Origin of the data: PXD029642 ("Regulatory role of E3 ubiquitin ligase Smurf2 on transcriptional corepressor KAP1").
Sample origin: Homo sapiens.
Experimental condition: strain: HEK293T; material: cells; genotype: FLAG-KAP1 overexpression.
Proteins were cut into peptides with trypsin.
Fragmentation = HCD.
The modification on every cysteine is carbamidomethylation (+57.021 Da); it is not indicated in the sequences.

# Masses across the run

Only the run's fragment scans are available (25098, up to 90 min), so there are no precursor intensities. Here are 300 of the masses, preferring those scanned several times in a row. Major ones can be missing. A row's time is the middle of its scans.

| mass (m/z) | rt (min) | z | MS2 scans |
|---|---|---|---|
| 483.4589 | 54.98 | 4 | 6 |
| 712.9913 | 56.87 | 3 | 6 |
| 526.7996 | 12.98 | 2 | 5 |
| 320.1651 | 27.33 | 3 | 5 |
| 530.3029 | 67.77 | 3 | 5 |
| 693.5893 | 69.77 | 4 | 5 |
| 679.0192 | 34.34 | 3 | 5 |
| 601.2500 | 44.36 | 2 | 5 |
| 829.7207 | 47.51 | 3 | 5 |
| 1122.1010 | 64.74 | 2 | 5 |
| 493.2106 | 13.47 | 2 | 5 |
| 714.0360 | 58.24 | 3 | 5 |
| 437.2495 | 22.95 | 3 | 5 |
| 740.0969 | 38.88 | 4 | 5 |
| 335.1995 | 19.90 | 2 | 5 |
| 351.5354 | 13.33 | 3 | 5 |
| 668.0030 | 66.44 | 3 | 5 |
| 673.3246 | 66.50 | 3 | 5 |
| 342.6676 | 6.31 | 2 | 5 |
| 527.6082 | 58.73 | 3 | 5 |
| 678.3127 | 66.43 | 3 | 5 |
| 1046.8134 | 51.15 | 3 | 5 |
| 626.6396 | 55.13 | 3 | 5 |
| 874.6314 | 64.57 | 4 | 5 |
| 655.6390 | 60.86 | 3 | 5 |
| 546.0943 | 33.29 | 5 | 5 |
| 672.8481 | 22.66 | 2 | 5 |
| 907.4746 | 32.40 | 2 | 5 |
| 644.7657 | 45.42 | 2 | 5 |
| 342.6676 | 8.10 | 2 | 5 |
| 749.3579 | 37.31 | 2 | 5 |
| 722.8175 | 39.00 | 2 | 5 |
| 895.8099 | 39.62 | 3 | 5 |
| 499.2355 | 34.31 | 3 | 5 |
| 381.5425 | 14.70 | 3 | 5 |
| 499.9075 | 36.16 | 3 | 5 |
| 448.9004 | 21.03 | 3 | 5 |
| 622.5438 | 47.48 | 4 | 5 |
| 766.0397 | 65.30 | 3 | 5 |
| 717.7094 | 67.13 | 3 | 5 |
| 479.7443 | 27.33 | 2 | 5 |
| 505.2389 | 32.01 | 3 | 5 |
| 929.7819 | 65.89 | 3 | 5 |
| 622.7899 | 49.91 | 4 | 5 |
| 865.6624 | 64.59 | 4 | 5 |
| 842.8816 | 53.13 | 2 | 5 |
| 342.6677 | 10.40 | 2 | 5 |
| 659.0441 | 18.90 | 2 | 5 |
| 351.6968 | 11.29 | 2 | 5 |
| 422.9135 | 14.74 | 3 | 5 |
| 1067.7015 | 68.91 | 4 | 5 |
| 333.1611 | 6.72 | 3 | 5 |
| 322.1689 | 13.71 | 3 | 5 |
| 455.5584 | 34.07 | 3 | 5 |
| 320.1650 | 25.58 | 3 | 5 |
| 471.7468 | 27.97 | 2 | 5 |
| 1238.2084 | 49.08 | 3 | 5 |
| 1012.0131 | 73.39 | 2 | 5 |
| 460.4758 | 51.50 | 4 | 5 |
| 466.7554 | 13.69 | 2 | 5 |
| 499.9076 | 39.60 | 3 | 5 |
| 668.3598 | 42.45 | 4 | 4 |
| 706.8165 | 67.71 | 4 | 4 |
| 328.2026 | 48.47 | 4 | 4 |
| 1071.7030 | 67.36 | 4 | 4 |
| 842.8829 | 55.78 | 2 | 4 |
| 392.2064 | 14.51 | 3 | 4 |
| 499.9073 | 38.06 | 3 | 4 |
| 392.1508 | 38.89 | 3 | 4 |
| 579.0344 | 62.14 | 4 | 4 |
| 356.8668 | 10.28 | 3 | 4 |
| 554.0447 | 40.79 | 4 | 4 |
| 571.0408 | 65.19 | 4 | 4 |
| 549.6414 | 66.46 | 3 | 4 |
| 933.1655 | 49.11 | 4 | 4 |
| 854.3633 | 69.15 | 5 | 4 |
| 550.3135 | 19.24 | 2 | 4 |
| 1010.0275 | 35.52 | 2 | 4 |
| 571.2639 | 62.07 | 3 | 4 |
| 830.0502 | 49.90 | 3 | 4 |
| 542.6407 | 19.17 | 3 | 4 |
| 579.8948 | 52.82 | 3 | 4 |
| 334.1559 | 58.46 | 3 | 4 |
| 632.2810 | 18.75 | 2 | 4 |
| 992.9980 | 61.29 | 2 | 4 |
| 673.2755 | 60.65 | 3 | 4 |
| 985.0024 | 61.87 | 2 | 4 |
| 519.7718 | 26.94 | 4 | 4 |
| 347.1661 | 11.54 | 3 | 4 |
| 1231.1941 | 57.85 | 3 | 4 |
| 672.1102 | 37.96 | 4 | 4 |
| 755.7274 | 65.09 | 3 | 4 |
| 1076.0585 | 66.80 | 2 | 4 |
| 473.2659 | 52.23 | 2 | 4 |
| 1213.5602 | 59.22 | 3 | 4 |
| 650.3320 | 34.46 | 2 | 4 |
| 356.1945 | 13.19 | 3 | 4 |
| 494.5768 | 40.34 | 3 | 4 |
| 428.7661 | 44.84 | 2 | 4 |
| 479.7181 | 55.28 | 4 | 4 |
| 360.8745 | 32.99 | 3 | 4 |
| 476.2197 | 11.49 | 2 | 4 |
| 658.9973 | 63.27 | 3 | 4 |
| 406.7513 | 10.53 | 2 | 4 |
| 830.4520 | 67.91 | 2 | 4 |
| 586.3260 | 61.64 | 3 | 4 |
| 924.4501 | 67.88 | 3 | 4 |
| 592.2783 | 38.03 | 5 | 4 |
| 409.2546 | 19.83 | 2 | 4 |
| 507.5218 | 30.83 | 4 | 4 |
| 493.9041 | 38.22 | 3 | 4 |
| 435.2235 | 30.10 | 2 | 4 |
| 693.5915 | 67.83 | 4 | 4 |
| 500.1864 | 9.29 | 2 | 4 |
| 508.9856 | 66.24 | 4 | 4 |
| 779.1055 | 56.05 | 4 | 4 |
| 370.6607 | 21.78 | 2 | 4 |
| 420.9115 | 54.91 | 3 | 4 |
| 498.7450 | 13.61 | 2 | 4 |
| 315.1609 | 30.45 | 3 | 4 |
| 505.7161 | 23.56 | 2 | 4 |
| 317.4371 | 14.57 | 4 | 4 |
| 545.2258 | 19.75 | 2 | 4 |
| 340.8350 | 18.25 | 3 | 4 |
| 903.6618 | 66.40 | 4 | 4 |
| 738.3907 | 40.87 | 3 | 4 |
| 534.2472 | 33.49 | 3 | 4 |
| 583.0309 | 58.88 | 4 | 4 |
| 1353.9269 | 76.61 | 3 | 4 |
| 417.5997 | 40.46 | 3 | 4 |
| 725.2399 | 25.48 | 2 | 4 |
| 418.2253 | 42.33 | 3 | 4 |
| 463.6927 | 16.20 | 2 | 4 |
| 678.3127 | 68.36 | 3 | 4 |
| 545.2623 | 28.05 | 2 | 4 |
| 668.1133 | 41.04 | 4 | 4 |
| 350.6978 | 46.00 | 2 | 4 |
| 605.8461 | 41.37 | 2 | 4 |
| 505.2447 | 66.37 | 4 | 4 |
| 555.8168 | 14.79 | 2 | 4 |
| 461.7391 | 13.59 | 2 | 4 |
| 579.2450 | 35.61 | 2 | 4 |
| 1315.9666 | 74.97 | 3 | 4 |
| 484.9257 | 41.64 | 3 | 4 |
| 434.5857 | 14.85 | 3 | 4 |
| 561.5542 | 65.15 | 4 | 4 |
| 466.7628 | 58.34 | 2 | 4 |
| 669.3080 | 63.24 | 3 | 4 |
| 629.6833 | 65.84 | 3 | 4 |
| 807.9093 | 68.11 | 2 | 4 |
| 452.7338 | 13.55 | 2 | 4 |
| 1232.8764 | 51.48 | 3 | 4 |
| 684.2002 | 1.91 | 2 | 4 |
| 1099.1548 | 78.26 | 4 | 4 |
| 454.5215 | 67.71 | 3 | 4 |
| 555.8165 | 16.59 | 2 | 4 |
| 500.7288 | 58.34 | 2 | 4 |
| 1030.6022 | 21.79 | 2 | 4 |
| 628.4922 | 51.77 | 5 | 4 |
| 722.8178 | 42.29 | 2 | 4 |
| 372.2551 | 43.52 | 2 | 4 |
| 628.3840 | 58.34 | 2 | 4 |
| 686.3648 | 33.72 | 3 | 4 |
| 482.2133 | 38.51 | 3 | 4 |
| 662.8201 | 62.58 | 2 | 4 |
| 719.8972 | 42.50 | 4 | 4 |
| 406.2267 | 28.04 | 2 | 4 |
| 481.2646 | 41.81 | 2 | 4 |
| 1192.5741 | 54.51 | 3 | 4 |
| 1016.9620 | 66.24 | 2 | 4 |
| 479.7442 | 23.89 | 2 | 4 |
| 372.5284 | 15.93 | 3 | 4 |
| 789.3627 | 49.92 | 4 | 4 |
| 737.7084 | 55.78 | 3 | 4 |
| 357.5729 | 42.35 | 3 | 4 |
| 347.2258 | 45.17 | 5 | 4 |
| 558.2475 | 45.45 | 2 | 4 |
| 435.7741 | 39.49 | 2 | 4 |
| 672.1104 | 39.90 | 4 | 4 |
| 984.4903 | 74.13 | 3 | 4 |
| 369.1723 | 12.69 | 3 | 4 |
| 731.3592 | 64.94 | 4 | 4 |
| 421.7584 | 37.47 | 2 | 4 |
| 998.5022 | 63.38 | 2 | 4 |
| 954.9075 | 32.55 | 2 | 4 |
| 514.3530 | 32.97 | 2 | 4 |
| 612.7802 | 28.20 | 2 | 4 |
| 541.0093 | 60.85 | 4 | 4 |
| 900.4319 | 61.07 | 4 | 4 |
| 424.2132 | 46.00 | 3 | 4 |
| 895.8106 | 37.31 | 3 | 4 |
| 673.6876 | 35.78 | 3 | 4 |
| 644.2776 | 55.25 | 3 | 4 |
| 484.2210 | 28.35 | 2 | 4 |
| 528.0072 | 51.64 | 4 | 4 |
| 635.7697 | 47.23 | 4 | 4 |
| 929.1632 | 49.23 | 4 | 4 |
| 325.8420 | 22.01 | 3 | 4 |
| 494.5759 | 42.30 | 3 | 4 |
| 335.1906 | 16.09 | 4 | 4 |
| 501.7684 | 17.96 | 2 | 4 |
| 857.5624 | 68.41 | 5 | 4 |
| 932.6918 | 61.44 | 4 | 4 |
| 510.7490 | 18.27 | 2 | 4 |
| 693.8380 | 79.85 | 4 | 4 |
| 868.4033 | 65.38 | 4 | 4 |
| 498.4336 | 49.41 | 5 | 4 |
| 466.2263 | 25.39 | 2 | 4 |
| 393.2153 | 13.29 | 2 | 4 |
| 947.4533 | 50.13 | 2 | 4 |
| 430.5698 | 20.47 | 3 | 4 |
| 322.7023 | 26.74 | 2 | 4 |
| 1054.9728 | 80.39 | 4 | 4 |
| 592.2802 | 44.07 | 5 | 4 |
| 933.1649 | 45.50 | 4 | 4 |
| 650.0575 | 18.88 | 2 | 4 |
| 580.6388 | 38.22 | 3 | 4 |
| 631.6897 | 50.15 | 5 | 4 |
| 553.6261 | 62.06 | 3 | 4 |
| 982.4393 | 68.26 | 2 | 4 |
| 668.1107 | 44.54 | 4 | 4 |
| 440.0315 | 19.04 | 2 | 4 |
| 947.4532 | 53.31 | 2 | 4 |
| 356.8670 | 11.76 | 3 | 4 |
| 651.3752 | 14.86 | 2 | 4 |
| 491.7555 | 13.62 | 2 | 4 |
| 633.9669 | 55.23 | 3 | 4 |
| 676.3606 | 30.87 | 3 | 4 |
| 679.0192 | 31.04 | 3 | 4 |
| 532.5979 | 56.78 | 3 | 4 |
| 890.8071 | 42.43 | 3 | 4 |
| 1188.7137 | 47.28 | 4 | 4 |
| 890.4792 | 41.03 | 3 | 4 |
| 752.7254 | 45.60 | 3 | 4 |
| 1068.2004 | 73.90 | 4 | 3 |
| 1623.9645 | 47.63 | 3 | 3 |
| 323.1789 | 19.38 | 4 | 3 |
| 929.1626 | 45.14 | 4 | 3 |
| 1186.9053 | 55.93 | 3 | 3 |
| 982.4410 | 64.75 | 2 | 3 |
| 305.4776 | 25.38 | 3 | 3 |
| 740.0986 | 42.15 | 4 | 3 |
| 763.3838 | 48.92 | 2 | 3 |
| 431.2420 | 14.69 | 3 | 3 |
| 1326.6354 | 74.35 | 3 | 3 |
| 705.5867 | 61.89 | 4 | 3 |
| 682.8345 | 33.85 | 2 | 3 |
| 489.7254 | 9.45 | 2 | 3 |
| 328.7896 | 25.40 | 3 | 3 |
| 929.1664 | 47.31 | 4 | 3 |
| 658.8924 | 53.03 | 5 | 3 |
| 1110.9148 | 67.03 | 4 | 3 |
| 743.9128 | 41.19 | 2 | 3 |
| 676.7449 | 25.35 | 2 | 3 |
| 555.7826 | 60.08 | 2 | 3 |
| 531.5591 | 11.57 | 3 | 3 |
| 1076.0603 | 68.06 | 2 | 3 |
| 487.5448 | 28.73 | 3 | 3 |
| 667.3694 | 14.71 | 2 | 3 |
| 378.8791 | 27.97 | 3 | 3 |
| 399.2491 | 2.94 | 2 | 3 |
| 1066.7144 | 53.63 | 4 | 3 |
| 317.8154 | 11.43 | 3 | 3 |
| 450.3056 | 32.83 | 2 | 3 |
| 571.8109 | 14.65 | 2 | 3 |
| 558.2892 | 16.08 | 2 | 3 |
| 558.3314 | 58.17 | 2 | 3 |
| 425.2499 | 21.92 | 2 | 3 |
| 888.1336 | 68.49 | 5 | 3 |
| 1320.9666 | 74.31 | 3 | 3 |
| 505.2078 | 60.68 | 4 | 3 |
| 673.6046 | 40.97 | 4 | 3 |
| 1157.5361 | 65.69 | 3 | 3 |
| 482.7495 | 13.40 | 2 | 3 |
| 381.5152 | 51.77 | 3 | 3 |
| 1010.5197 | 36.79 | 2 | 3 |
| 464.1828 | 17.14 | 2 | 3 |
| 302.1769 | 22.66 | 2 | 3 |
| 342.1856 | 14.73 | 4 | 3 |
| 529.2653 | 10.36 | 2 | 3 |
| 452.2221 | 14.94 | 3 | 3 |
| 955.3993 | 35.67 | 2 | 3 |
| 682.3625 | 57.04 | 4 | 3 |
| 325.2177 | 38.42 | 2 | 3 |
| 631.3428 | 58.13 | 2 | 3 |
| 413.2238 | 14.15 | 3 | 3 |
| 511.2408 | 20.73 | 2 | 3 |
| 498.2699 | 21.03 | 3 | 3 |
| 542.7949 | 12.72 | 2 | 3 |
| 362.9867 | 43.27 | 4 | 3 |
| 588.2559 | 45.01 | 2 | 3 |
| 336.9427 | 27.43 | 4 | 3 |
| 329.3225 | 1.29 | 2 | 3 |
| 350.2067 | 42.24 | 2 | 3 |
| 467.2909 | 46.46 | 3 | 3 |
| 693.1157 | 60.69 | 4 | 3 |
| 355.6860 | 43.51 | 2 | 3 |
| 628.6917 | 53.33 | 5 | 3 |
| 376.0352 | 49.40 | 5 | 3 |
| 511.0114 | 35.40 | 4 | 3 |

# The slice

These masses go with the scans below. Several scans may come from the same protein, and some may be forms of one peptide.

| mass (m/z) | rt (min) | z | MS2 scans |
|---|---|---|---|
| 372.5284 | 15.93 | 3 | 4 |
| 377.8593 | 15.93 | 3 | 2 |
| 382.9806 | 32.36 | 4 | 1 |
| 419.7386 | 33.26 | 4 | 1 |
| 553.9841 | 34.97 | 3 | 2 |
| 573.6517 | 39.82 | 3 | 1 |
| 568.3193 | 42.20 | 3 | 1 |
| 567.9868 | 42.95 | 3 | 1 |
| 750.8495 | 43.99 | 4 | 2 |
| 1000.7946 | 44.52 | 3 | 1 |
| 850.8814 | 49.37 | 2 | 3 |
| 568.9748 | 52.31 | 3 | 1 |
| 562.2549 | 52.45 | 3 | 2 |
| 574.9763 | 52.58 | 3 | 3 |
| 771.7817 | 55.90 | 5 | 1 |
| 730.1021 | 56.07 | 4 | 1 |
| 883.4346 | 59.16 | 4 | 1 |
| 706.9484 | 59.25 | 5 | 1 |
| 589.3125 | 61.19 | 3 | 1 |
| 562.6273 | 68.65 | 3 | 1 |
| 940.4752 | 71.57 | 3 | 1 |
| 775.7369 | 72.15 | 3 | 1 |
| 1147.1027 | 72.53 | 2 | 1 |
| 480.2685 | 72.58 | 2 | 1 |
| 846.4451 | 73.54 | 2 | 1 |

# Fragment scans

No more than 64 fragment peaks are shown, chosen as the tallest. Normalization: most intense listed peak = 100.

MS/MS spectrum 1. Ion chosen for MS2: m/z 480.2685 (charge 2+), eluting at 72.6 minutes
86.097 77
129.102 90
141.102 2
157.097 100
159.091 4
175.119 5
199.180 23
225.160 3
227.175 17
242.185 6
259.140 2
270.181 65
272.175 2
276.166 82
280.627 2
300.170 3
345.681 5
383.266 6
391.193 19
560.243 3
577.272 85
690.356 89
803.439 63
Best hit: (carb)-ILLWDTR, 90%
From: Methylosome protein WDR77 (WDR77, Q9BQA1) (or a close relative)
Fragment annotation: 86.097: imm L/I; 129.102: a1; 157.097: b1; 159.091: imm W; 175.119: y1; 199.180: int. LL-CO; 227.175: int. LL; 242.185: a2; 259.140: y2-NH3; 270.181: b2; 272.175: int. LW-CO; 276.166: y2; 280.627: y4-NH3^2; 300.170: int. LW; 345.681: y5^2; 383.266: b3; 391.193: y3; 560.243: y4-NH3; 577.272: y4; 690.356: y5; 803.439: y6

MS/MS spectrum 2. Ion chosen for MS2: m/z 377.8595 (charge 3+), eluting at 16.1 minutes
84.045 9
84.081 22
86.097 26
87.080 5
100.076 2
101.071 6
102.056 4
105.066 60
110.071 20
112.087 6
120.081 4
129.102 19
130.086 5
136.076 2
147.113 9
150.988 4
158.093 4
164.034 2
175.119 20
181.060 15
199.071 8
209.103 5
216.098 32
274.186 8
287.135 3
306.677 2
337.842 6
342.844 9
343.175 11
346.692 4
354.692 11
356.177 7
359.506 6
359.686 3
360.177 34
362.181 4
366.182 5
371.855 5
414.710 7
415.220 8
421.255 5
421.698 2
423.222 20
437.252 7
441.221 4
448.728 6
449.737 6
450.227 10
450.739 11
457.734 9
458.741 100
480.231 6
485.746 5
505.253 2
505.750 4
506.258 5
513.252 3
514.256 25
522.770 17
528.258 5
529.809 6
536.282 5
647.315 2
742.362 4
Best hit: SQAH(ox)RDFVR, 70%
From: Methylosome protein WDR77 (WDR77, Q9BQA1), if the peptide is right
Fragment annotation: 84.045: imm Q-NH3; 101.071: imm Q; 110.071: imm H; 112.087: imm R-NH3; 120.081: imm F; 158.093: y1-NH3; 175.119: y1; 199.071: b2-NH3; 216.098: b2; 274.186: y2; 287.135: b3; 346.692: y5^2; 371.855: precursor-H2O^3; 414.710: y6-NH3^2; 421.255: y3; 423.222: y6^2; 449.737: y7-H2O^2; 450.227: y7-NH3^2; 458.741: y7^2; 514.256: y8-NH3^2; 522.770: y8^2; 536.282: y4

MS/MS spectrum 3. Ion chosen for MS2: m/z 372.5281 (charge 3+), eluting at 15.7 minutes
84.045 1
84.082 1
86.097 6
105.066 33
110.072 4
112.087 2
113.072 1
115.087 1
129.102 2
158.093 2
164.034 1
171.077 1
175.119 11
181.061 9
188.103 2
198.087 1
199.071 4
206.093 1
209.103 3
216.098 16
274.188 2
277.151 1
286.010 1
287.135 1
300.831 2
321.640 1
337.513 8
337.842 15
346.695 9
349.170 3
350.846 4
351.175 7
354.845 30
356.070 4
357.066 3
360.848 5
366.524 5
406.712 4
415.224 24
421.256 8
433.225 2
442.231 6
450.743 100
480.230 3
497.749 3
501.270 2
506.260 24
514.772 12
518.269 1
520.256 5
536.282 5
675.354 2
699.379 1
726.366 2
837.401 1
Best hit: SQAHRDFVR, 99%
From: Methylosome protein WDR77 (WDR77, Q9BQA1)
Fragment annotation: 84.045: imm Q-NH3; 110.072: imm H; 112.087: imm R-NH3; 158.093: y1-NH3; 175.119: y1; 188.103: a2; 198.087: b2-H2O; 199.071: b2-NH3; 209.103: int. AH; 216.098: b2; 274.188: y2; 277.151: y6^3; 287.135: b3; 300.831: y7^3; 346.695: y5^2; 366.524: precursor-H2O^3; 406.712: y6-NH3^2; 415.224: y6^2; 421.256: y3; 442.231: y7-NH3^2; 450.743: y7^2; 480.230: int. AHRD; 506.260: y8-NH3^2; 514.772: y8^2; 518.269: y4-H2O; 536.282: y4; 675.354: y5-NH3

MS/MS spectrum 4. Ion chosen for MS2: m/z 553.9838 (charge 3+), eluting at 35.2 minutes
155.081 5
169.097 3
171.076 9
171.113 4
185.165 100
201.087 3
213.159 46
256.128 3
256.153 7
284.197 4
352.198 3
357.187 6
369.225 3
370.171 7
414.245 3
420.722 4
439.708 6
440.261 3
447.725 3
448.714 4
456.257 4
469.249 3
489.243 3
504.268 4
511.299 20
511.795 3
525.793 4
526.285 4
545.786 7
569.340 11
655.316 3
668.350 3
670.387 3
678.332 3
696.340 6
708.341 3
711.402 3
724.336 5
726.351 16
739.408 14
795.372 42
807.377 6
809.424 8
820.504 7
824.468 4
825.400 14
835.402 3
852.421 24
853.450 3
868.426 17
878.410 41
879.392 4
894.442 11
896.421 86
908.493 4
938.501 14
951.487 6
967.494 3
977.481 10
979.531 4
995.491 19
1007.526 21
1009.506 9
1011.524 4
Best hit: MRKETPPPLVPPAAR, 90%
From: Methylosome protein WDR77 (WDR77, Q9BQA1)
Fragment annotation: 256.153: y5^2; 414.245: y4; 420.722: b7^2; 469.249: b8^2; 511.299: y5; 525.793: b9^2; 820.504: y8

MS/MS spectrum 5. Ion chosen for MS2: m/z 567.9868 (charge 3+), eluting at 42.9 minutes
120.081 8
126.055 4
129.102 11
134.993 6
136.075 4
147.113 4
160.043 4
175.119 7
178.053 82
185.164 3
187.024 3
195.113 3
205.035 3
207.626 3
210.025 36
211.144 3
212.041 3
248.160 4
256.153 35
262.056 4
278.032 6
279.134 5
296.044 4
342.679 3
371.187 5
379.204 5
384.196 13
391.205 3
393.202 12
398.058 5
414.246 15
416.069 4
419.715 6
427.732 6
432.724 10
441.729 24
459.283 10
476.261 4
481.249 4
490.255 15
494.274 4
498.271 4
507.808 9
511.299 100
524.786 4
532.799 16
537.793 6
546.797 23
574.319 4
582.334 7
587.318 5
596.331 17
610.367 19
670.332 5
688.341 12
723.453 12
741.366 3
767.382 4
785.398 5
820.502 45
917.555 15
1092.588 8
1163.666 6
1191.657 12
Against scan 4, the neutral mass is about 42.01 Da heavier. The peaks in common include scan 4's y4, y5, y5^2 and y8. Shifted by that mass, divided by the ion's charge: that scan's b7^2 to 441.729, b8^2 to 490.255, b9^2 to 546.797.
Best hit: (ac)-MRKETPPPLVPPAAR, 99%
From: Methylosome protein WDR77 (WDR77, Q9BQA1)
Fragment annotation: 175.119: y1; 195.113: int. PP; 207.626: y4^2; 211.144: int. PL; 256.153: y5^2; 384.196: b6-H2O^2; 393.202: b6^2; 414.246: y4; 432.724: b7-H2O^2; 441.729: b7^2; 459.283: y9^2; 481.249: b8-H2O^2; 490.255: b8^2; 494.274: y5-NH3; 507.808: y10^2; 511.299: y5; 537.793: b9-H2O^2; 546.797: b9^2; 596.331: b10^2; 610.367: y6; 670.332: b5-H2O; 688.341: b5; 723.453: y7; 767.382: b6-H2O; 785.398: b6; 820.502: y8; 917.555: y9; 1092.588: b9; 1163.666: a10; 1191.657: b10

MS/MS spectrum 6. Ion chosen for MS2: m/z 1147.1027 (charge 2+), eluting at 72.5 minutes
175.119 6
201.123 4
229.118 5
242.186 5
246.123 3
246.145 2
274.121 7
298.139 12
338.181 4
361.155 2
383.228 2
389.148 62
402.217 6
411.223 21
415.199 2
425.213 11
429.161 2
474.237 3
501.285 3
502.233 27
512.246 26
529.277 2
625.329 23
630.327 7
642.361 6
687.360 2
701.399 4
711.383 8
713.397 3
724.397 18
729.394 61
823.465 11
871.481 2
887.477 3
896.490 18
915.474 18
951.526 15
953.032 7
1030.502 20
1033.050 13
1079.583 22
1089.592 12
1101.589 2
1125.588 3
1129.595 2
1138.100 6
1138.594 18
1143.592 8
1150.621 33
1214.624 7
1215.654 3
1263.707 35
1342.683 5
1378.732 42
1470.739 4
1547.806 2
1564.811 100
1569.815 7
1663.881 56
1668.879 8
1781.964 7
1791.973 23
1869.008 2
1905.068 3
Best hit: DICIKVWDLAQQVVLSSYR, 99%
From: Methylosome protein WDR77 (WDR77, Q9BQA1)
Fragment annotation: 175.119: y1; 201.123: a2; 229.118: b2; 242.186: int. IK; 274.121: int. IC; 338.181: y2; 361.155: a3; 389.148: b3; 402.217: int. CIK; 415.199: int. WDL; 425.213: y3; 474.237: a4; 501.285: int. CIKV; 502.233: b4; 512.246: y4; 529.277: int. KVWD; 625.329: y5; 630.327: b5; 701.399: a6; 711.383: b6-H2O; 724.397: y6; 729.394: b6; 823.465: y7; 887.477: y15-H2O^2; 896.490: y15^2; 915.474: b7; 951.526: y8; 953.032: y16^2; 1030.502: b8; 1033.050: y17^2; 1079.583: y9; 1089.592: y18^2; 1138.100: precursor-H2O^2; 1138.594: precursor-NH3^2; 1143.592: b9; 1150.621: y10; 1214.624: b10; 1263.707: y11; 1342.683: b11; 1378.732: y12; 1470.739: b12; 1564.811: y13; 1569.815: b13; 1663.881: y14; 1668.879: b14; 1781.964: b15; 1791.973: y15; 1869.008: b16; 1905.068: y16

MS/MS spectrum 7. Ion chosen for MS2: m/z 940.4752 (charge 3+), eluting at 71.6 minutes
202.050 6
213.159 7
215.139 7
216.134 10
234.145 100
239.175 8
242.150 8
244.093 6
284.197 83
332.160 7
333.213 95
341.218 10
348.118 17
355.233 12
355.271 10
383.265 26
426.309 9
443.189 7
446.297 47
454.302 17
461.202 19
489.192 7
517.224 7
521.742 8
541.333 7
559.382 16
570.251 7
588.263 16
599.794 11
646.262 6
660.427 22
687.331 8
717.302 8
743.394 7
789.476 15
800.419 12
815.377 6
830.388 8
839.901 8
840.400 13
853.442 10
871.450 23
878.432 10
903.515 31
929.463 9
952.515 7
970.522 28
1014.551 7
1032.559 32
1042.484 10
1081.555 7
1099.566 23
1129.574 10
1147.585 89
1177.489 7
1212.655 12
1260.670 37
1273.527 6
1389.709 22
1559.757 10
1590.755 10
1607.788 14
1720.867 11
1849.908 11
Best hit: GILVASDSGAVELW(diox)ELDENETLIVSK, 90%
From: Methylosome protein WDR77 (WDR77, Q9BQA1)
Fragment annotation: 213.159: int. LV; 215.139: y4-NH3^2; 216.134: y2-H2O; 234.145: y2; 244.093: int. EN; 284.197: b3; 332.160: int. LW(diox); 333.213: y3; 348.118: int. W(diox)E; 355.271: a4; 383.265: b4; 426.309: a5; 443.189: int. ELW(diox)-H2O; 446.297: y4; 454.302: b5; 461.202: int. ELW(diox); 541.333: b6; 559.382: y5; 660.427: y6; 743.394: b8; 789.476: y7; 800.419: b9; 853.442: b10-H2O; 871.450: b10; 903.515: y8; 952.515: b11-H2O; 970.522: b11; 1014.551: y9-H2O; 1032.559: y9; 1081.555: b12-H2O; 1099.566: b12; 1129.574: y10-H2O; 1147.585: y10; 1212.655: b13; 1260.670: y11; 1389.709: y12; 1559.757: b15; 1590.755: y13-NH3; 1607.788: y13; 1720.867: y14; 1849.908: y15

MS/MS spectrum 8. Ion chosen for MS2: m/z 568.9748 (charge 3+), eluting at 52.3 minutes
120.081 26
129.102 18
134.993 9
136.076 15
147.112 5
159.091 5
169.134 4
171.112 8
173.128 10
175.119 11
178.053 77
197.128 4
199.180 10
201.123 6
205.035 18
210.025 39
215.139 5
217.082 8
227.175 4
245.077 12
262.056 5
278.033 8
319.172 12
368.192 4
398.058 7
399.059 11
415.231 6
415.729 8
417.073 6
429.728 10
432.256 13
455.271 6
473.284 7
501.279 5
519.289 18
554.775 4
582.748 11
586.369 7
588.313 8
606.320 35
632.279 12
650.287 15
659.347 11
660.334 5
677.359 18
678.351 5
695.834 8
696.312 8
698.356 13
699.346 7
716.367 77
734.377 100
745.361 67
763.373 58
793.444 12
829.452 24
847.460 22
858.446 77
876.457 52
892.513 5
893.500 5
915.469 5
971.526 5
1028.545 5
Best hit: no confident match

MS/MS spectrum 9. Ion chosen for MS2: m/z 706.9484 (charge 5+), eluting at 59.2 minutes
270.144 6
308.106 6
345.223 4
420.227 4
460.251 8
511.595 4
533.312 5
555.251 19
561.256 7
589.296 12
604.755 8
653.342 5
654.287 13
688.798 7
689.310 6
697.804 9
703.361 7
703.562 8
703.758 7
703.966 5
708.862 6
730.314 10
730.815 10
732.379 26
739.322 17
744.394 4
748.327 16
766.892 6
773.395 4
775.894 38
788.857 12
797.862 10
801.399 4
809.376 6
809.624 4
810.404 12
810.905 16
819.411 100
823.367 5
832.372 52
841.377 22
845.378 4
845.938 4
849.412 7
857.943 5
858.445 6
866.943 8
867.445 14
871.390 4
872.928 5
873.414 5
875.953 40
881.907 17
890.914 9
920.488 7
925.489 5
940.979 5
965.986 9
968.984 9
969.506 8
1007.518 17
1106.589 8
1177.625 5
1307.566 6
Best hit: FCKYEHDDIVSTVSVLSSGTQAVSGSKDICIK, 99%
From: Methylosome protein WDR77 (WDR77, Q9BQA1)
Fragment annotation: 308.106: b2; 420.227: y3; 533.312: y4; 561.256: b14^3; 604.755: b9^2; 653.342: y12^2; 654.287: b10^2; 688.798: b11-H2O^2; 697.804: b11^2; 732.379: y14^2; 739.322: b12-H2O^2; 748.327: b12^2; 766.892: y15-H2O^2; 775.894: y15^2; 788.857: b13-H2O^2; 797.862: b13^2; 810.404: y16-H2O^2; 810.905: y16-NH3^2; 819.411: y16^2; 832.372: b14-H2O^2; 841.377: b14^2; 866.943: y17-H2O^2; 867.445: y17-NH3^2; 875.953: y17^2; 881.907: b15-H2O^2; 890.914: b15^2; 920.488: y8; 925.489: y18^2; 1007.518: y9; 1106.589: y10; 1177.625: y11; 1307.566: b10

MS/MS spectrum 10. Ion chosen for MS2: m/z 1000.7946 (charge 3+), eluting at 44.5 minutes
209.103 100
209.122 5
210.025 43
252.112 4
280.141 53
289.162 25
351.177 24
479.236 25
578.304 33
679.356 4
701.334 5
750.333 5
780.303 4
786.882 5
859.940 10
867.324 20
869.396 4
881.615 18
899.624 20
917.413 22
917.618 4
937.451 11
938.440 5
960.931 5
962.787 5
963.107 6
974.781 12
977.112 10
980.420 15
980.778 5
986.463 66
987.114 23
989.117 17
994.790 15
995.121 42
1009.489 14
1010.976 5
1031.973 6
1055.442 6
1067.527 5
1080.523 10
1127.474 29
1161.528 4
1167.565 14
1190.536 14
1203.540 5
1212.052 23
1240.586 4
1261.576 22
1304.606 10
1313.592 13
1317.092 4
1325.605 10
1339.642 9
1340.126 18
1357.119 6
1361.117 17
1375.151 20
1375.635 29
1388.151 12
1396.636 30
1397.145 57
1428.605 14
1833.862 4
Best hit: AHAAQVTCVAASPHK(carb)DSVFLSCSEDNR, 90%
From: Methylosome protein WDR77 (WDR77, Q9BQA1)
Fragment annotation: 209.103: b2; 280.141: b3; 289.162: y2; 351.177: b4; 479.236: b5; 578.304: b6; 679.356: b7; 701.334: b14^2; 780.303: y6; 786.882: b15^2; 867.324: y7; 917.413: y15^2; 937.451: b18^2; 938.440: b9; 960.931: y16^2; 977.112: y26^3; 980.420: y8; 994.790: precursor-H2O^3; 995.121: precursor-NH3^3; 1009.489: b10; 1010.976: b19^2; 1031.973: y18^2; 1067.527: b20^2; 1080.523: b11; 1127.474: y9; 1161.528: y20^2; 1167.565: b12; 1203.540: y21-NH3^2; 1212.052: y21^2; 1261.576: y22^2; 1313.592: y11; 1317.092: y23-NH3^2; 1325.605: y23^2; 1361.117: y24^2; 1396.636: y25^2; 1397.145: y25^2 isotope; 1428.605: y12

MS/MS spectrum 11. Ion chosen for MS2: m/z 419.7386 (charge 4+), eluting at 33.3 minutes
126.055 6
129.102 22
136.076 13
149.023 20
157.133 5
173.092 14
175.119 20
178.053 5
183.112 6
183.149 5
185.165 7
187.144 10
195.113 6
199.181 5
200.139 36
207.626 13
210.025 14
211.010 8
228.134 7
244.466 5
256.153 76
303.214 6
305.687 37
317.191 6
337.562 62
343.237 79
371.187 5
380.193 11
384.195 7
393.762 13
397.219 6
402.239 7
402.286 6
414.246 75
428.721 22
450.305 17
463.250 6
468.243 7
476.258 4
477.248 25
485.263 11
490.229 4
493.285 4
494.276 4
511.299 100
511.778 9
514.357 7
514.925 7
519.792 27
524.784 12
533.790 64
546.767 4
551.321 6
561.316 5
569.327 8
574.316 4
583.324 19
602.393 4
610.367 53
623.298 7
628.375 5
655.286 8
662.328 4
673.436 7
Against scan 4, this peptide measures about 16.00 Da heavier. Shared peaks include scan 4's y4, y5 and y5^2. Shifted by that mass, divided by the ion's charge: scan 4's b7^2 to 428.721, b8^2 to 477.248, b9^2 to 533.790.
Best hit: M(ox)RKETPPPLVPPAAR, 99%
From: Methylosome protein WDR77 (WDR77, Q9BQA1)
Fragment annotation: 175.119: y1; 195.113: int. PP; 207.626: y4^2; 256.153: y5^2; 305.687: y6^2; 317.191: y3; 371.187: b6-H2O^2; 380.193: b6^2; 397.219: y4-NH3; 402.239: y8-NH3^2; 414.246: y4; 428.721: b7^2; 468.243: b8-H2O^2; 477.248: b8^2; 494.276: y5-NH3; 511.299: y5; 524.784: b9-H2O^2; 533.790: b9^2; 574.316: b10-H2O^2; 583.324: b10^2; 610.367: y6; 662.328: b5

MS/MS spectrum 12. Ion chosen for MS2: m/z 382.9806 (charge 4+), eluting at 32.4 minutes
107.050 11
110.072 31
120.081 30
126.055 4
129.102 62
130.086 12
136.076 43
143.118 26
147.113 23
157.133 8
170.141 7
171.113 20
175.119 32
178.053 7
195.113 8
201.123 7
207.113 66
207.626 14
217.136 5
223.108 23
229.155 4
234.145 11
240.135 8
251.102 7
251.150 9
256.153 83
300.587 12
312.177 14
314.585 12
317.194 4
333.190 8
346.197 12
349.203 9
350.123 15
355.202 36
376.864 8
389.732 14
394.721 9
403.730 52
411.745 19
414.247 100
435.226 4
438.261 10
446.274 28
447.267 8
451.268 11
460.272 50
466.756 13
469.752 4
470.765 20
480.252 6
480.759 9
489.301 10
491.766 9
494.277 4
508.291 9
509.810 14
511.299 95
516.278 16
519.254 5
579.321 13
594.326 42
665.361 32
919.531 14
Compared with scan 4, the neutral mass is about 131.04 Da lighter. Recurring here: that scan's y5 and y5^2. Moved by the same mass, divided by the ion's charge: scan 4's b7^2 to 355.202 (b6^2 here), b8^2 to 403.730 (b7^2 here), b9^2 to 460.272 (b8^2 here).
Best hit: RKETPPPLVPPAAR, 99%
From: Methylosome protein WDR77 (WDR77, Q9BQA1)
Fragment annotation: 175.119: y1; 195.113: int. PP; 207.626: b3^2; 240.135: int. PAA; 256.153: y5^2; 317.194: y3; 346.197: b6-H2O^2; 355.202: b6^2; 394.721: b7-H2O^2; 403.730: b7^2; 414.247: b3; 451.268: b8-H2O^2; 460.272: b8^2; 494.277: y5-NH3; 509.810: b9^2; 511.299: y5; 919.531: b8

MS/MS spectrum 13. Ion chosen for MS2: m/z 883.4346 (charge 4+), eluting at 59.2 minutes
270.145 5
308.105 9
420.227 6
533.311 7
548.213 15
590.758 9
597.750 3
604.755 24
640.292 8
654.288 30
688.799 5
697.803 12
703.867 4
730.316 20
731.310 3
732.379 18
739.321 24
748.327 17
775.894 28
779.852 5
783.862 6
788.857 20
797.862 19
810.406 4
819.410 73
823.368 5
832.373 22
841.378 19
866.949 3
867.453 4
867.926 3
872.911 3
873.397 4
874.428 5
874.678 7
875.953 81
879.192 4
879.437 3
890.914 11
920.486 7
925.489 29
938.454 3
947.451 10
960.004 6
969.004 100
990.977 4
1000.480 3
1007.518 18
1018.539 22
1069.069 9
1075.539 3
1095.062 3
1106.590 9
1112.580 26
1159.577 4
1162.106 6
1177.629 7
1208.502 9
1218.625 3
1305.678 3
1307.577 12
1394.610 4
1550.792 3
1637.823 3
Same neutral mass as scan 9, in a different charge state and at about the same time. Shared peaks include that scan's y9, y10, y11, y14^2, y15^2, y16^2, y17^2 and y18^2.
Best hit: FCKYEHDDIVSTVSVLSSGTQAVSGSKDICIK, 99%
From: Methylosome protein WDR77 (WDR77, Q9BQA1)
Fragment annotation: 308.105: b2; 420.227: y3; 533.311: y4; 548.213: b8^2; 604.755: b9^2; 654.288: b10^2; 688.799: b11-H2O^2; 697.803: b11^2; 703.867: y13^2; 732.379: y14^2; 739.321: b12-H2O^2; 748.327: b12^2; 775.894: y15^2; 788.857: b13-H2O^2; 797.862: b13^2; 810.406: y16-H2O^2; 819.410: y16^2; 832.373: b14-H2O^2; 841.378: b14^2; 866.949: y17-H2O^2; 867.453: y17-H2O^2 isotope; 875.953: y17^2; 890.914: b15^2; 920.486: y8; 925.489: y18^2; 938.454: b16-H2O^2; 947.451: b16^2; 960.004: y19-H2O^2; 969.004: y19^2; 990.977: b17^2; 1007.518: y9; 1018.539: y20^2; 1069.069: y21^2; 1106.590: y10; 1112.580: y22^2; 1162.106: y23^2; 1177.629: y11; 1208.502: b9; 1305.678: y12; 1307.577: b10; 1394.610: b11; 1550.792: y15; 1637.823: y16

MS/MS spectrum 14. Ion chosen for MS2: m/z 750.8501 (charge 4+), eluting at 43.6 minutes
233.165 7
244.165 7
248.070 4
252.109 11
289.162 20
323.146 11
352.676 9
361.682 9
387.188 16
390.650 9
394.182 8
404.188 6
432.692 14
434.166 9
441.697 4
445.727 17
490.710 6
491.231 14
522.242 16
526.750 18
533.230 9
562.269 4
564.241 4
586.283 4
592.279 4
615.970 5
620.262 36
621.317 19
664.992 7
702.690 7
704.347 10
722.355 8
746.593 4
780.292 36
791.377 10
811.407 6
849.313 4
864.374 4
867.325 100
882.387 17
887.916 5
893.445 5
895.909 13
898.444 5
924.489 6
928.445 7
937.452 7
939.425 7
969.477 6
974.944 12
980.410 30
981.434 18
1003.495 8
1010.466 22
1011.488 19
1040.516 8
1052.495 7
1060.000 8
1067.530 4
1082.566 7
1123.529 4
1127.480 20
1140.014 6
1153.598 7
Same neutral mass as scan 10, in a different charge state. A modification may sit on another residue here, which would move the fragments between the two sites. Recurring here: scan 10's b18^2, b20^2, y2, y6, y7, y8 and y9.
Best hit: (carb)-AHAAQVTCVAASPHKDSVFLSCSEDNR, 85%
From: Methylosome protein WDR77 (WDR77, Q9BQA1)
Fragment annotation: 248.070: int. SC; 252.109: b2; 289.162: y2; 323.146: b3; 352.676: b7-H2O^2; 361.682: b7^2; 390.650: y6^2; 394.182: b4; 404.188: y3; 432.692: b8-H2O^2; 434.166: y7^2; 441.697: b8^2; 490.710: y8^2; 491.231: b9^2; 522.242: b5; 526.750: b10^2; 533.230: y4; 562.269: b11^2; 564.241: y9^2; 592.279: b17^3; 620.262: y5; 704.347: b7-H2O; 722.355: b7; 746.593: precursor-NH3^4; 780.292: y6; 849.313: y7-H2O; 864.374: b8-H2O; 867.325: y7; 882.387: b8; 887.916: b17^2; 895.909: y15^2; 928.445: b18-H2O^2; 937.452: b18^2; 939.425: y16^2; 974.944: y17^2; 980.410: y8; 1010.466: y18^2; 1052.495: b10; 1060.000: y19^2; 1067.530: b20^2; 1123.529: b11; 1127.480: y9; 1140.014: y20^2

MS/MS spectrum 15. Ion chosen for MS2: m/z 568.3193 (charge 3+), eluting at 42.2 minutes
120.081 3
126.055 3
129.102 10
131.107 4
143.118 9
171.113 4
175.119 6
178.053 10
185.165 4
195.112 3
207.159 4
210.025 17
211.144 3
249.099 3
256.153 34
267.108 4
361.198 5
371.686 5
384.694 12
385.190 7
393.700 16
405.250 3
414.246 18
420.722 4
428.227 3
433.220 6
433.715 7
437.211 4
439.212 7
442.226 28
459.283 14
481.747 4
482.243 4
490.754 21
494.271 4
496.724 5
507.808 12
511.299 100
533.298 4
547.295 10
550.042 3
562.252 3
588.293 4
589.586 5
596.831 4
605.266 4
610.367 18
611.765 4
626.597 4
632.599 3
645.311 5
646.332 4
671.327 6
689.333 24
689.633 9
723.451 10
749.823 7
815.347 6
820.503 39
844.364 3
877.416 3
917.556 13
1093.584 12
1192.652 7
Against scan 4, the neutral mass is about 43.01 Da heavier. Shared peaks include that scan's y4, y5, y5^2 and y8. Shifted by that mass, divided by the ion's charge: scan 4's b7^2 to 442.226, b8^2 to 490.754, b9^2 to 547.295.
Best hit: (carb)-MRKETPPPLVPPAAR, 75%; MRK(carb)ETPPPLVPPAAR, 10%
From: Methylosome protein WDR77 (WDR77, Q9BQA1)
Fragment annotation (first sequence): 175.119: y1; 195.112: int. PP; 211.144: int. PL; 256.153: y5^2; 384.694: b6-H2O^2; 385.190: b6-NH3^2; 393.700: b6^2; 405.250: int. PPPL; 414.246: y4; 433.220: b7-H2O^2; 433.715: b7-NH3^2; 442.226: b7^2; 459.283: y9^2; 481.747: b8-H2O^2; 482.243: b8-NH3^2; 490.754: b8^2; 494.271: y5-NH3; 507.808: y10^2; 511.299: y5; 547.295: b9^2; 588.293: b4; 596.831: b10^2; 610.367: y6; 671.327: b5-H2O; 723.451: y7; 820.503: y8; 917.556: y9; 1093.584: b9; 1192.652: b10

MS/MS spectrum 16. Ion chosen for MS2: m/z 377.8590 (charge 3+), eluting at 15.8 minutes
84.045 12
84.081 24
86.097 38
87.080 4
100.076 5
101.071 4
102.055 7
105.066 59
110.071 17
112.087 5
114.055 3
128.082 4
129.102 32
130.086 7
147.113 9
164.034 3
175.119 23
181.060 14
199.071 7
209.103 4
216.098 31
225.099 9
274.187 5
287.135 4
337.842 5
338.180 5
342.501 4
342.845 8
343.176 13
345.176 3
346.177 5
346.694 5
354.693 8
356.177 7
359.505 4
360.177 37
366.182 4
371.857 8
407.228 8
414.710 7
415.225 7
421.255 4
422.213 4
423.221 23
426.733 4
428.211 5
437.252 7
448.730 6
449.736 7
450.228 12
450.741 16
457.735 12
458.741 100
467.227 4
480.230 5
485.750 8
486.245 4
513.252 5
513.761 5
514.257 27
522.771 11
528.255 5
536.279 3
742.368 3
Compared with scan 3, this peptide measures about 15.99 Da heavier. Shared peaks include scan 3's b2, b3, y1, y2, y3, y4 and y5^2. Moved by the same mass, divided by the ion's charge: that scan's y6^2 to 423.221, y7^2 to 458.741, y8^2 to 522.771.
Best hit: SQAH(ox)RDFVR, 70%
From: Methylosome protein WDR77 (WDR77, Q9BQA1), if the peptide is right
Fragment annotation: 84.045: imm Q-NH3; 101.071: imm Q; 110.071: imm H; 112.087: imm R-NH3; 175.119: y1; 199.071: b2-NH3; 216.098: b2; 225.099: int. AH(ox); 274.187: y2; 287.135: b3; 338.180: y5-NH3^2; 346.694: y5^2; 371.857: precursor-H2O^3; 414.710: y6-NH3^2; 421.255: y3; 423.221: y6^2; 449.736: y7-H2O^2; 450.228: y7-NH3^2; 458.741: y7^2; 513.761: y8-H2O^2; 514.257: y8-NH3^2; 522.771: y8^2; 536.279: y4

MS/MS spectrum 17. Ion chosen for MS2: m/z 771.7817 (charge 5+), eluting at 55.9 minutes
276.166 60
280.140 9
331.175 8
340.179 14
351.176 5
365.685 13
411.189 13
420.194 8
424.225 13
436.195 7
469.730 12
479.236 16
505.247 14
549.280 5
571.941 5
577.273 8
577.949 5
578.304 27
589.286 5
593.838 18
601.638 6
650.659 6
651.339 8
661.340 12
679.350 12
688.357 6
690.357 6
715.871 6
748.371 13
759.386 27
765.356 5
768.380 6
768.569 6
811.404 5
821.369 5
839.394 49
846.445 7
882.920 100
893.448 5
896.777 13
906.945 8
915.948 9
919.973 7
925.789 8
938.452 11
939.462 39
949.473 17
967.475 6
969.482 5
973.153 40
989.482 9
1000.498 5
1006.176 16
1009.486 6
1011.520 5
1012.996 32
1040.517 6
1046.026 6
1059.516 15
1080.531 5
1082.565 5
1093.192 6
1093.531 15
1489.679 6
Relative to scan 10, this peptide measures about 854.51 Da heavier. The peaks in common include scan 10's b3, b4, b5, b6, b7, b9, b10 and b11.
Best hit: AHAAQVTCVAASPHKDSVFLSCSEDNRILLWDTR, 99%
From: Methylosome protein WDR77 (WDR77, Q9BQA1)
Fragment annotation: 276.166: y2; 280.140: b3; 331.175: b7-H2O^2; 340.179: b7^2; 351.176: b4; 411.189: b8-H2O^2; 420.194: b8^2; 469.730: b9^2; 479.236: b5; 505.247: b10^2; 577.273: y4; 577.949: b17^3; 578.304: b6; 593.838: y9^2; 661.340: b7-H2O; 679.350: b7; 690.357: y5; 715.871: y11^2; 759.386: y12^2; 768.380: precursor-NH3^5; 821.369: b8-H2O; 882.920: y14^2; 896.777: y22^3; 906.945: b18-H2O^2; 915.948: b18^2; 925.789: y23^3; 938.452: b9; 939.462: y15^2; 949.473: y24^3; 973.153: y25^3; 989.482: b19^2; 1006.176: y26^3; 1009.486: b10; 1012.996: y16^2; 1046.026: b20^2; 1059.516: y27^3; 1080.531: b11; 1093.192: y28^3; 1093.531: b30^3

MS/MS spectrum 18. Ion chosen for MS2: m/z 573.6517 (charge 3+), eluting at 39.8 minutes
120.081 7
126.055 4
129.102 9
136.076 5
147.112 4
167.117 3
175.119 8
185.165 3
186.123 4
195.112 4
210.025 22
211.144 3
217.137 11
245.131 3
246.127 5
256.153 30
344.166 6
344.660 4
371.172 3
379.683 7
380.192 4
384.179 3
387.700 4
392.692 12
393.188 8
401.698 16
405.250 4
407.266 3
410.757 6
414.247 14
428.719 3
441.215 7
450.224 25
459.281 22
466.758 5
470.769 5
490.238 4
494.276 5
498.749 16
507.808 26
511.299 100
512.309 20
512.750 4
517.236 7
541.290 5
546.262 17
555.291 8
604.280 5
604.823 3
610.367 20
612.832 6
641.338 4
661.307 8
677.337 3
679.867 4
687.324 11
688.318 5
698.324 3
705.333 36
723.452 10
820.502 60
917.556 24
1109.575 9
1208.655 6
Against scan 11, the neutral mass is about 43.01 Da heavier. Recurring here: that scan's y1, y4, y5, y5^2 and y6. Shifted by that mass, divided by the ion's charge: that scan's b5 to 705.333, b6^2 to 401.698, b7^2 to 450.224, b8^2 to 498.749, b9^2 to 555.291.
Best hit: (carb)-M(ox)RKETPPPLVPPAAR, 60%; M(ox)RK(carb)ETPPPLVPPAAR, 25%
From: Methylosome protein WDR77 (WDR77, Q9BQA1)
Fragment annotation (first sequence): 167.117: int. PP-CO; 175.119: y1; 195.112: int. PP; 211.144: int. PL; 256.153: y5^2; 344.166: b5-H2O^2; 344.660: b5-NH3^2; 392.692: b6-H2O^2; 393.188: b6-NH3^2; 401.698: b6^2; 405.250: int. PPPL; 407.266: int. PPLV; 410.757: y8^2; 414.247: y4; 441.215: b7-H2O^2; 450.224: b7^2; 459.281: y9^2; 490.238: b8-NH3^2; 494.276: y5-NH3; 498.749: b8^2; 507.808: y10^2; 511.299: y5; 555.291: b9^2; 604.823: b10^2; 610.367: y6; 641.338: b5-CH4SO; 677.337: a5; 687.324: b5-H2O; 705.333: b5; 723.452: y7; 820.502: y8; 917.556: y9; 1109.575: b9; 1208.655: b10

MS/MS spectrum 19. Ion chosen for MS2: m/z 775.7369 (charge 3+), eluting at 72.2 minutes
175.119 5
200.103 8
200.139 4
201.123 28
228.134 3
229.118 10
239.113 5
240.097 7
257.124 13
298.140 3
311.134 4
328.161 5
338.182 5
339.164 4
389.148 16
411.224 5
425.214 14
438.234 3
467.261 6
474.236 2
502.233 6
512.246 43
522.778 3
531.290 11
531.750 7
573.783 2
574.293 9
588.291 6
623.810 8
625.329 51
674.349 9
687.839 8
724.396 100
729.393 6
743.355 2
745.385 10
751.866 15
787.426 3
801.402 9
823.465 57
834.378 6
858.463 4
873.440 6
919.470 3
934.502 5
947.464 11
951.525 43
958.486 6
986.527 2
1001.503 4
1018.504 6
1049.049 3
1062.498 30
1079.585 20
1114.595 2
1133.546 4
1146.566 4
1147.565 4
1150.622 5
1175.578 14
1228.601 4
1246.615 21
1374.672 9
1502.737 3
Compared with scan 6, this peptide measures about 32.00 Da heavier. Shared peaks include that scan's y3, y4, y5, y6, y7, y8, y9 and y10. Shifted by that mass: scan 6's b7 to 947.464, b8 to 1062.498, b9 to 1175.578, b10 to 1246.615, b11 to 1374.672.
Best hit: DICIKVW(diox)DLAQQVVLSSYR, 90%
From: Methylosome protein WDR77 (WDR77, Q9BQA1)
Fragment annotation: 175.119: y1; 200.103: int. AQ; 200.139: int. QV-CO; 201.123: a2; 228.134: int. QV; 229.118: b2; 257.124: int. QQ; 328.161: int. AQQ; 338.182: y2; 389.148: b3; 425.214: y3; 467.261: y8-H2O^2; 474.236: b7^2; 502.233: b4; 512.246: y4; 531.290: y9-H2O^2; 531.750: b8^2; 588.291: b9^2; 623.810: b10^2; 625.329: y5; 687.839: b11^2; 724.396: y6; 729.393: b6; 743.355: b12-NH3^2; 751.866: b12^2; 801.402: b13^2; 823.465: y7; 919.470: a7; 934.502: y8-NH3; 947.464: b7; 951.525: y8; 1049.049: y17^2; 1062.498: b8; 1079.585: y9; 1150.622: y10; 1175.578: b9; 1228.601: b10-H2O; 1246.615: b10; 1374.672: b11; 1502.737: b12

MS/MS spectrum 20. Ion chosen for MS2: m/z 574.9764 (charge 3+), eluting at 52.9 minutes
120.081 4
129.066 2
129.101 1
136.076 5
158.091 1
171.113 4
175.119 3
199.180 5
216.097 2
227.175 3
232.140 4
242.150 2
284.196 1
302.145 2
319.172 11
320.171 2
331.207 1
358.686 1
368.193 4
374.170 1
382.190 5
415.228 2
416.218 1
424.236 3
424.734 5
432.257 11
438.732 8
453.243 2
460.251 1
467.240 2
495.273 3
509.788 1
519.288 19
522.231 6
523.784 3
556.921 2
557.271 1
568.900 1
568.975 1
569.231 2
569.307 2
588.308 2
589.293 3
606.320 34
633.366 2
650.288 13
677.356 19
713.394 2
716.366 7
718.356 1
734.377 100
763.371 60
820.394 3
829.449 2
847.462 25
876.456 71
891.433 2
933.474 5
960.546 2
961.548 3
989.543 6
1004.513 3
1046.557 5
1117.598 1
Best hit: YRSDGALLLGASSLSGR, 99%
From: Methylosome protein WDR77 (WDR77, Q9BQA1)
Fragment annotation: 129.066: int. GA; 136.076: imm Y; 158.091: y1-NH3; 171.113: int. LG; 175.119: y1; 199.180: int. LL-CO; 216.097: int. GAS; 227.175: int. LL; 232.140: y2; 242.150: int. GAL; 284.196: int. LLG; 302.145: y3-NH3; 319.172: y3; 320.171: b2; 358.686: y8-H2O^2; 382.190: b7^2; 415.228: y4-NH3; 424.236: y9^2; 432.257: y4; 438.732: b8^2; 495.273: b9^2; 519.288: y5; 522.231: b4; 523.784: b10^2; 568.975: precursor-H2O^3; 569.307: precursor-H2O^3 isotope; 588.308: y6-H2O; 589.293: y6-NH3; 606.320: y6; 650.288: b6; 677.356: y7; 716.366: y8-H2O; 734.377: y8; 763.371: b7; 829.449: y9-H2O; 847.462: y9; 876.456: b8; 960.546: y10; 961.548: a9; 989.543: b9; 1046.557: b10; 1117.598: b11

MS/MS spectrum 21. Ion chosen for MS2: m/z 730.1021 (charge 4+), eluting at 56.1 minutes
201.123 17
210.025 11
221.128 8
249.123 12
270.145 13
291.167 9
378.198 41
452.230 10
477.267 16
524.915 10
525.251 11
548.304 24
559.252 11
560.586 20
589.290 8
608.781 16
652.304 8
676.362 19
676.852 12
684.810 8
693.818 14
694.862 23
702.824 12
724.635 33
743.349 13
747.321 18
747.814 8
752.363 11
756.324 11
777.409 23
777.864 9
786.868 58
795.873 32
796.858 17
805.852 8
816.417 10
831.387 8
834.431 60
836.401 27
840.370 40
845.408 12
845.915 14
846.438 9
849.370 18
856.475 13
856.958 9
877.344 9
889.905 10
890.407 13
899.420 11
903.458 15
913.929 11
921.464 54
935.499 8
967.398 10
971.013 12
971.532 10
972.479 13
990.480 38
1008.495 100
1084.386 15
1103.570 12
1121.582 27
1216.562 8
Best hit: FCKYEH(ox)DDIVSTVSVLSSGTQAVSGSK, 60%
From: Methylosome protein WDR77 (WDR77, Q9BQA1), if the peptide is right
Fragment annotation: 201.123: int. TV; 291.167: y3; 378.198: y4; 452.230: y10-H2O^2; 477.267: y5; 548.304: y6; 676.362: y7; 747.321: b12-H2O^2; 747.814: b12-NH3^2; 756.324: b12^2; 777.409: y8; 796.858: b13-H2O^2; 816.417: y9-H2O; 834.431: y9; 840.370: b14-H2O^2; 849.370: b14^2; 889.905: b15-H2O^2; 890.407: b15-NH3^2; 903.458: y10-H2O; 921.464: y10; 990.480: y11-H2O; 1008.495: y11; 1103.570: y12-H2O; 1121.582: y12

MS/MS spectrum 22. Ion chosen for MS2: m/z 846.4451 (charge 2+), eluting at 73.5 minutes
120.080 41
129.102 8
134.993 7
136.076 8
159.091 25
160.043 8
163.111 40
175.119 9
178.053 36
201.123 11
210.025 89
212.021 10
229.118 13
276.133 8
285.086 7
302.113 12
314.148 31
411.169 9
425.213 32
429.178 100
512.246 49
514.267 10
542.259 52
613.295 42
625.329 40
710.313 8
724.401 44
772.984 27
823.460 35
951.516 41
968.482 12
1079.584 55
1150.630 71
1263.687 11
Against scan 6, the neutral mass is about 601.32 Da lighter. The peaks in common include that scan's y4, y5, y6, y7, y8, y9, y10 and y11. Shifted by that mass: scan 6's b8 to 429.178 (b3 here), b10 to 613.295 (b5 here), b13 to 968.482 (b8 here).
Best hit: (fo)-VWDLAQQVVLSSYR, 90%
From: Methylosome protein WDR77 (WDR77, Q9BQA1)
Fragment annotation: 136.076: imm Y; 159.091: imm W; 175.119: y1; 201.123: int. LS; 229.118: int. DL; 302.113: int. WD; 314.148: b2; 411.169: b3-H2O; 425.213: y3; 429.178: b3; 512.246: y4; 514.267: a4; 542.259: b4; 613.295: b5; 625.329: y5; 724.401: y6; 823.460: y7; 951.516: y8; 968.482: b8; 1079.584: y9; 1150.630: y10; 1263.687: y11

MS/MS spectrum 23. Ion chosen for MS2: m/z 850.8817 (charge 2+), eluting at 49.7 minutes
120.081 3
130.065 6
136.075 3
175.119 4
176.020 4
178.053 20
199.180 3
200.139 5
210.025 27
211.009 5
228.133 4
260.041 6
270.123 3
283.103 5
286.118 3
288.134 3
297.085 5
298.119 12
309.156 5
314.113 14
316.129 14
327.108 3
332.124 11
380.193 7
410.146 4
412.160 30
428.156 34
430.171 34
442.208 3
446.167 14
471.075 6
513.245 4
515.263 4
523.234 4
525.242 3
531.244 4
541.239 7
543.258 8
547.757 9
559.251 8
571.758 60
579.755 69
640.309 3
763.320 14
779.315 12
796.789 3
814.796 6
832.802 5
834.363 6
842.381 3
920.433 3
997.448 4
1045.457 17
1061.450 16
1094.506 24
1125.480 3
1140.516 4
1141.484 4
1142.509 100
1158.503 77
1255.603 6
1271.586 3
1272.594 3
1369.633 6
Best hit: EW(ox)NLPPNAPACMER, 99%
From: Methylosome protein WDR77 (WDR77, Q9BQA1)
Fragment annotation: 175.119: y1; 309.156: int. PPN; 314.113: b2-H2O; 332.124: b2; 380.193: int. PPNA; 428.156: b3-H2O; 446.167: b3; 523.234: y9^2; 541.239: b4-H2O; 559.251: b4; 571.758: y10^2; 763.320: y6; 834.363: y7; 920.433: b8-H2O; 1045.457: y9; 1125.480: y10-NH3; 1142.509: y10; 1255.603: y11; 1369.633: y12

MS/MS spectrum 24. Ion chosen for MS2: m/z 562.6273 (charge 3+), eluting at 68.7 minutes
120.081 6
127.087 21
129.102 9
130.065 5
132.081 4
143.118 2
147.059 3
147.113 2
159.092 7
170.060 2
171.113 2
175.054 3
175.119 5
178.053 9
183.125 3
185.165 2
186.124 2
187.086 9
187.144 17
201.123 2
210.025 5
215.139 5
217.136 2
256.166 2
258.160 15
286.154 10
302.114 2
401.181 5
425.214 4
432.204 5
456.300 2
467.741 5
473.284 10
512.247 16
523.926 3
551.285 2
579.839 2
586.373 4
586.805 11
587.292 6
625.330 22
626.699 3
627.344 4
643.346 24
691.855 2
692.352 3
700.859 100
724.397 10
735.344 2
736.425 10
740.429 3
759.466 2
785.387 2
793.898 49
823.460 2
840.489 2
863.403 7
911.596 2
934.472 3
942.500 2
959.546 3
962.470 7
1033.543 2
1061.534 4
Best hit: no confident match

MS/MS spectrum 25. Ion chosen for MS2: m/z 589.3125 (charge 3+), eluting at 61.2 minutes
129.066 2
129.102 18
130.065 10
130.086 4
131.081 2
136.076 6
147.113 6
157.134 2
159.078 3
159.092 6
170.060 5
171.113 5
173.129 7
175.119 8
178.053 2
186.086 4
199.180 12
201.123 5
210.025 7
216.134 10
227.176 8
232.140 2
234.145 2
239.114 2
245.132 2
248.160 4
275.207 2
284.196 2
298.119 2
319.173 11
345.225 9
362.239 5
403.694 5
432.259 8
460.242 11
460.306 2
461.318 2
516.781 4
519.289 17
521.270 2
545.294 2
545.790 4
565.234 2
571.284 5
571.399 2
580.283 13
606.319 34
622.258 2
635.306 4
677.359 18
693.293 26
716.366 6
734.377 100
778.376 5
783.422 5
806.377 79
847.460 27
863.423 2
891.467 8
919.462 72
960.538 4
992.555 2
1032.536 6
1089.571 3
Compared with scan 20, the neutral mass is about 43.01 Da heavier. Shared peaks include scan 20's y3, y4, y5, y6, y7, y8, y9 and y10. Moved by the same mass, divided by the ion's charge: scan 20's b4 to 565.234, b6 to 693.293, b7 to 806.377, b7^2 to 403.694, b8 to 919.462.
Best hit: (carb)-YRSDGALLLGASSLSGR, 70%
From: Methylosome protein WDR77 (WDR77, Q9BQA1), if the peptide is right
Fragment annotation: 129.066: int. GA; 131.081: int. AS-CO; 136.076: imm Y; 159.078: int. AS; 171.113: int. LG; 173.129: int. SL-CO; 175.119: y1; 199.180: int. LL-CO; 201.123: int. SL; 227.176: int. LL; 232.140: y2; 284.196: int. LLG; 319.173: y3; 403.694: b7^2; 432.259: y4; 460.242: b8^2; 516.781: b9^2; 519.289: y5; 545.294: b10^2; 565.234: b4; 606.319: y6; 622.258: b5; 677.359: y7; 693.293: b6; 716.366: y8-H2O; 734.377: y8; 806.377: b7; 847.460: y9; 891.467: a8; 919.462: b8; 960.538: y10; 1032.536: b9; 1089.571: b10

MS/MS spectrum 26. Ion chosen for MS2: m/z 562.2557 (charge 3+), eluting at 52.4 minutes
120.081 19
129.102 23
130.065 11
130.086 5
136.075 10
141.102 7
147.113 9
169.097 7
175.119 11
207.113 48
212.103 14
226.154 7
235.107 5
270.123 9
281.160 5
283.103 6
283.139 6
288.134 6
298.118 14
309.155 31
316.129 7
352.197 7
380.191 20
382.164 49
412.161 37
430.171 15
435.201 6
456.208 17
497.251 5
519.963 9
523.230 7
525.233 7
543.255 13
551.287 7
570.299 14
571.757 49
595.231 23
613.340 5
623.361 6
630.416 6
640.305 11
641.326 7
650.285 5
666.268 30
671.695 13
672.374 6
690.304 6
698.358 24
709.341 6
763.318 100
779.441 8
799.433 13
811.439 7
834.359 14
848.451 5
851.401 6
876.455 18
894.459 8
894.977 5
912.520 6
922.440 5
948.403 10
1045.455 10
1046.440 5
Against scan 23, the neutral mass is about 16.00 Da lighter. The peaks in common include scan 23's y1, y6, y7, y9, y9^2 and y10^2. Moved by the same mass: scan 23's b2 to 316.129, b3 to 430.171, b4 to 543.255.
Best hit: EWNLPPNAPACMER, 99%
From: Methylosome protein WDR77 (WDR77, Q9BQA1)
Fragment annotation: 141.102: int. AP-CO; 169.097: int. AP; 175.119: y1; 212.103: int. PN; 283.139: int. PNA; 288.134: a2; 298.118: y4^2; 309.155: int. PPN; 316.129: b2; 380.191: int. PPNA; 382.164: y6^2; 412.161: b3-H2O; 430.171: b3; 435.201: y3; 523.230: y9^2; 543.255: b4; 571.757: y10^2; 595.231: y4; 640.305: b5; 666.268: y5; 763.318: y6; 834.359: y7; 851.401: b7; 922.440: b8; 948.403: y8; 1045.455: y9

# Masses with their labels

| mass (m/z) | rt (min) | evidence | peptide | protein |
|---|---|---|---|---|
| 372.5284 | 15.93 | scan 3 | SQAHRDFVR | WDR77 |
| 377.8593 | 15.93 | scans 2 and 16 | SQAH(ox)RDFVR (uncertain) | WDR77, if the peptide is right |
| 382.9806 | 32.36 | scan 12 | RKETPPPLVPPAAR | WDR77 |
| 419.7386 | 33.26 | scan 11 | M(ox)RKETPPPLVPPAAR | WDR77 |
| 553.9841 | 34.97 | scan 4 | MRKETPPPLVPPAAR | WDR77 |
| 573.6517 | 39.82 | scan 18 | (carb)-M(ox)RKETPPPLVPPAAR (site uncertain) | WDR77 |
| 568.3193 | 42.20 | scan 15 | (carb)-MRKETPPPLVPPAAR (site uncertain) | WDR77 |
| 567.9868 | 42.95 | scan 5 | (ac)-MRKETPPPLVPPAAR | WDR77 |
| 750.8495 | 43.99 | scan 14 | (carb)-AHAAQVTCVAASPHKDSVFLSCSEDNR | WDR77 |
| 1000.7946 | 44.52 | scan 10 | AHAAQVTCVAASPHK(carb)DSVFLSCSEDNR | WDR77 |
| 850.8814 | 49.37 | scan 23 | EW(ox)NLPPNAPACMER | WDR77 |
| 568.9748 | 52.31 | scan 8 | not assigned | - |
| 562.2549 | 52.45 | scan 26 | EWNLPPNAPACMER | WDR77 |
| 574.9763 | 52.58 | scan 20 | YRSDGALLLGASSLSGR | WDR77 |
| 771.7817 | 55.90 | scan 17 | AHAAQVTCVAASPHKDSVFLSCSEDNRILLWDTR | WDR77 |
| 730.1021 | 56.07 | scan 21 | FCKYEH(ox)DDIVSTVSVLSSGTQAVSGSK (uncertain) | WDR77, if the peptide is right |
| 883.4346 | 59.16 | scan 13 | FCKYEHDDIVSTVSVLSSGTQAVSGSKDICIK | WDR77 |
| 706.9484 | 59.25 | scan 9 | FCKYEHDDIVSTVSVLSSGTQAVSGSKDICIK | WDR77 |
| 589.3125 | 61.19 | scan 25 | (carb)-YRSDGALLLGASSLSGR (uncertain) | WDR77, if the peptide is right |
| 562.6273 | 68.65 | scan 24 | not assigned | - |
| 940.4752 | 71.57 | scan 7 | GILVASDSGAVELW(diox)ELDENETLIVSK | WDR77 |
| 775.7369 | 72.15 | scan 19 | DICIKVW(diox)DLAQQVVLSSYR | WDR77 |
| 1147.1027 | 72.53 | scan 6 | DICIKVWDLAQQVVLSSYR | WDR77 |
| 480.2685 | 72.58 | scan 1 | (carb)-ILLWDTR | WDR77 (or a close relative) |
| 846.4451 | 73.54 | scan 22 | (fo)-VWDLAQQVVLSSYR | WDR77 |

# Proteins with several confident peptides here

- Scans 1, 3, 4, 5, 6, 7, 9, 10, 11, 12, 13, 14, 15, 17, 18, 19, 20, 22, 23 and 26: 12 peptides of Methylosome protein WDR77 (WDR77, Q9BQA1). These scans cover residues 1-29, 36-52, 93-198 and 293-301 of its 342 residues. 1 of the peptides could also come from a close relative. Scans 2, 16, 21 and 25 may belong here too.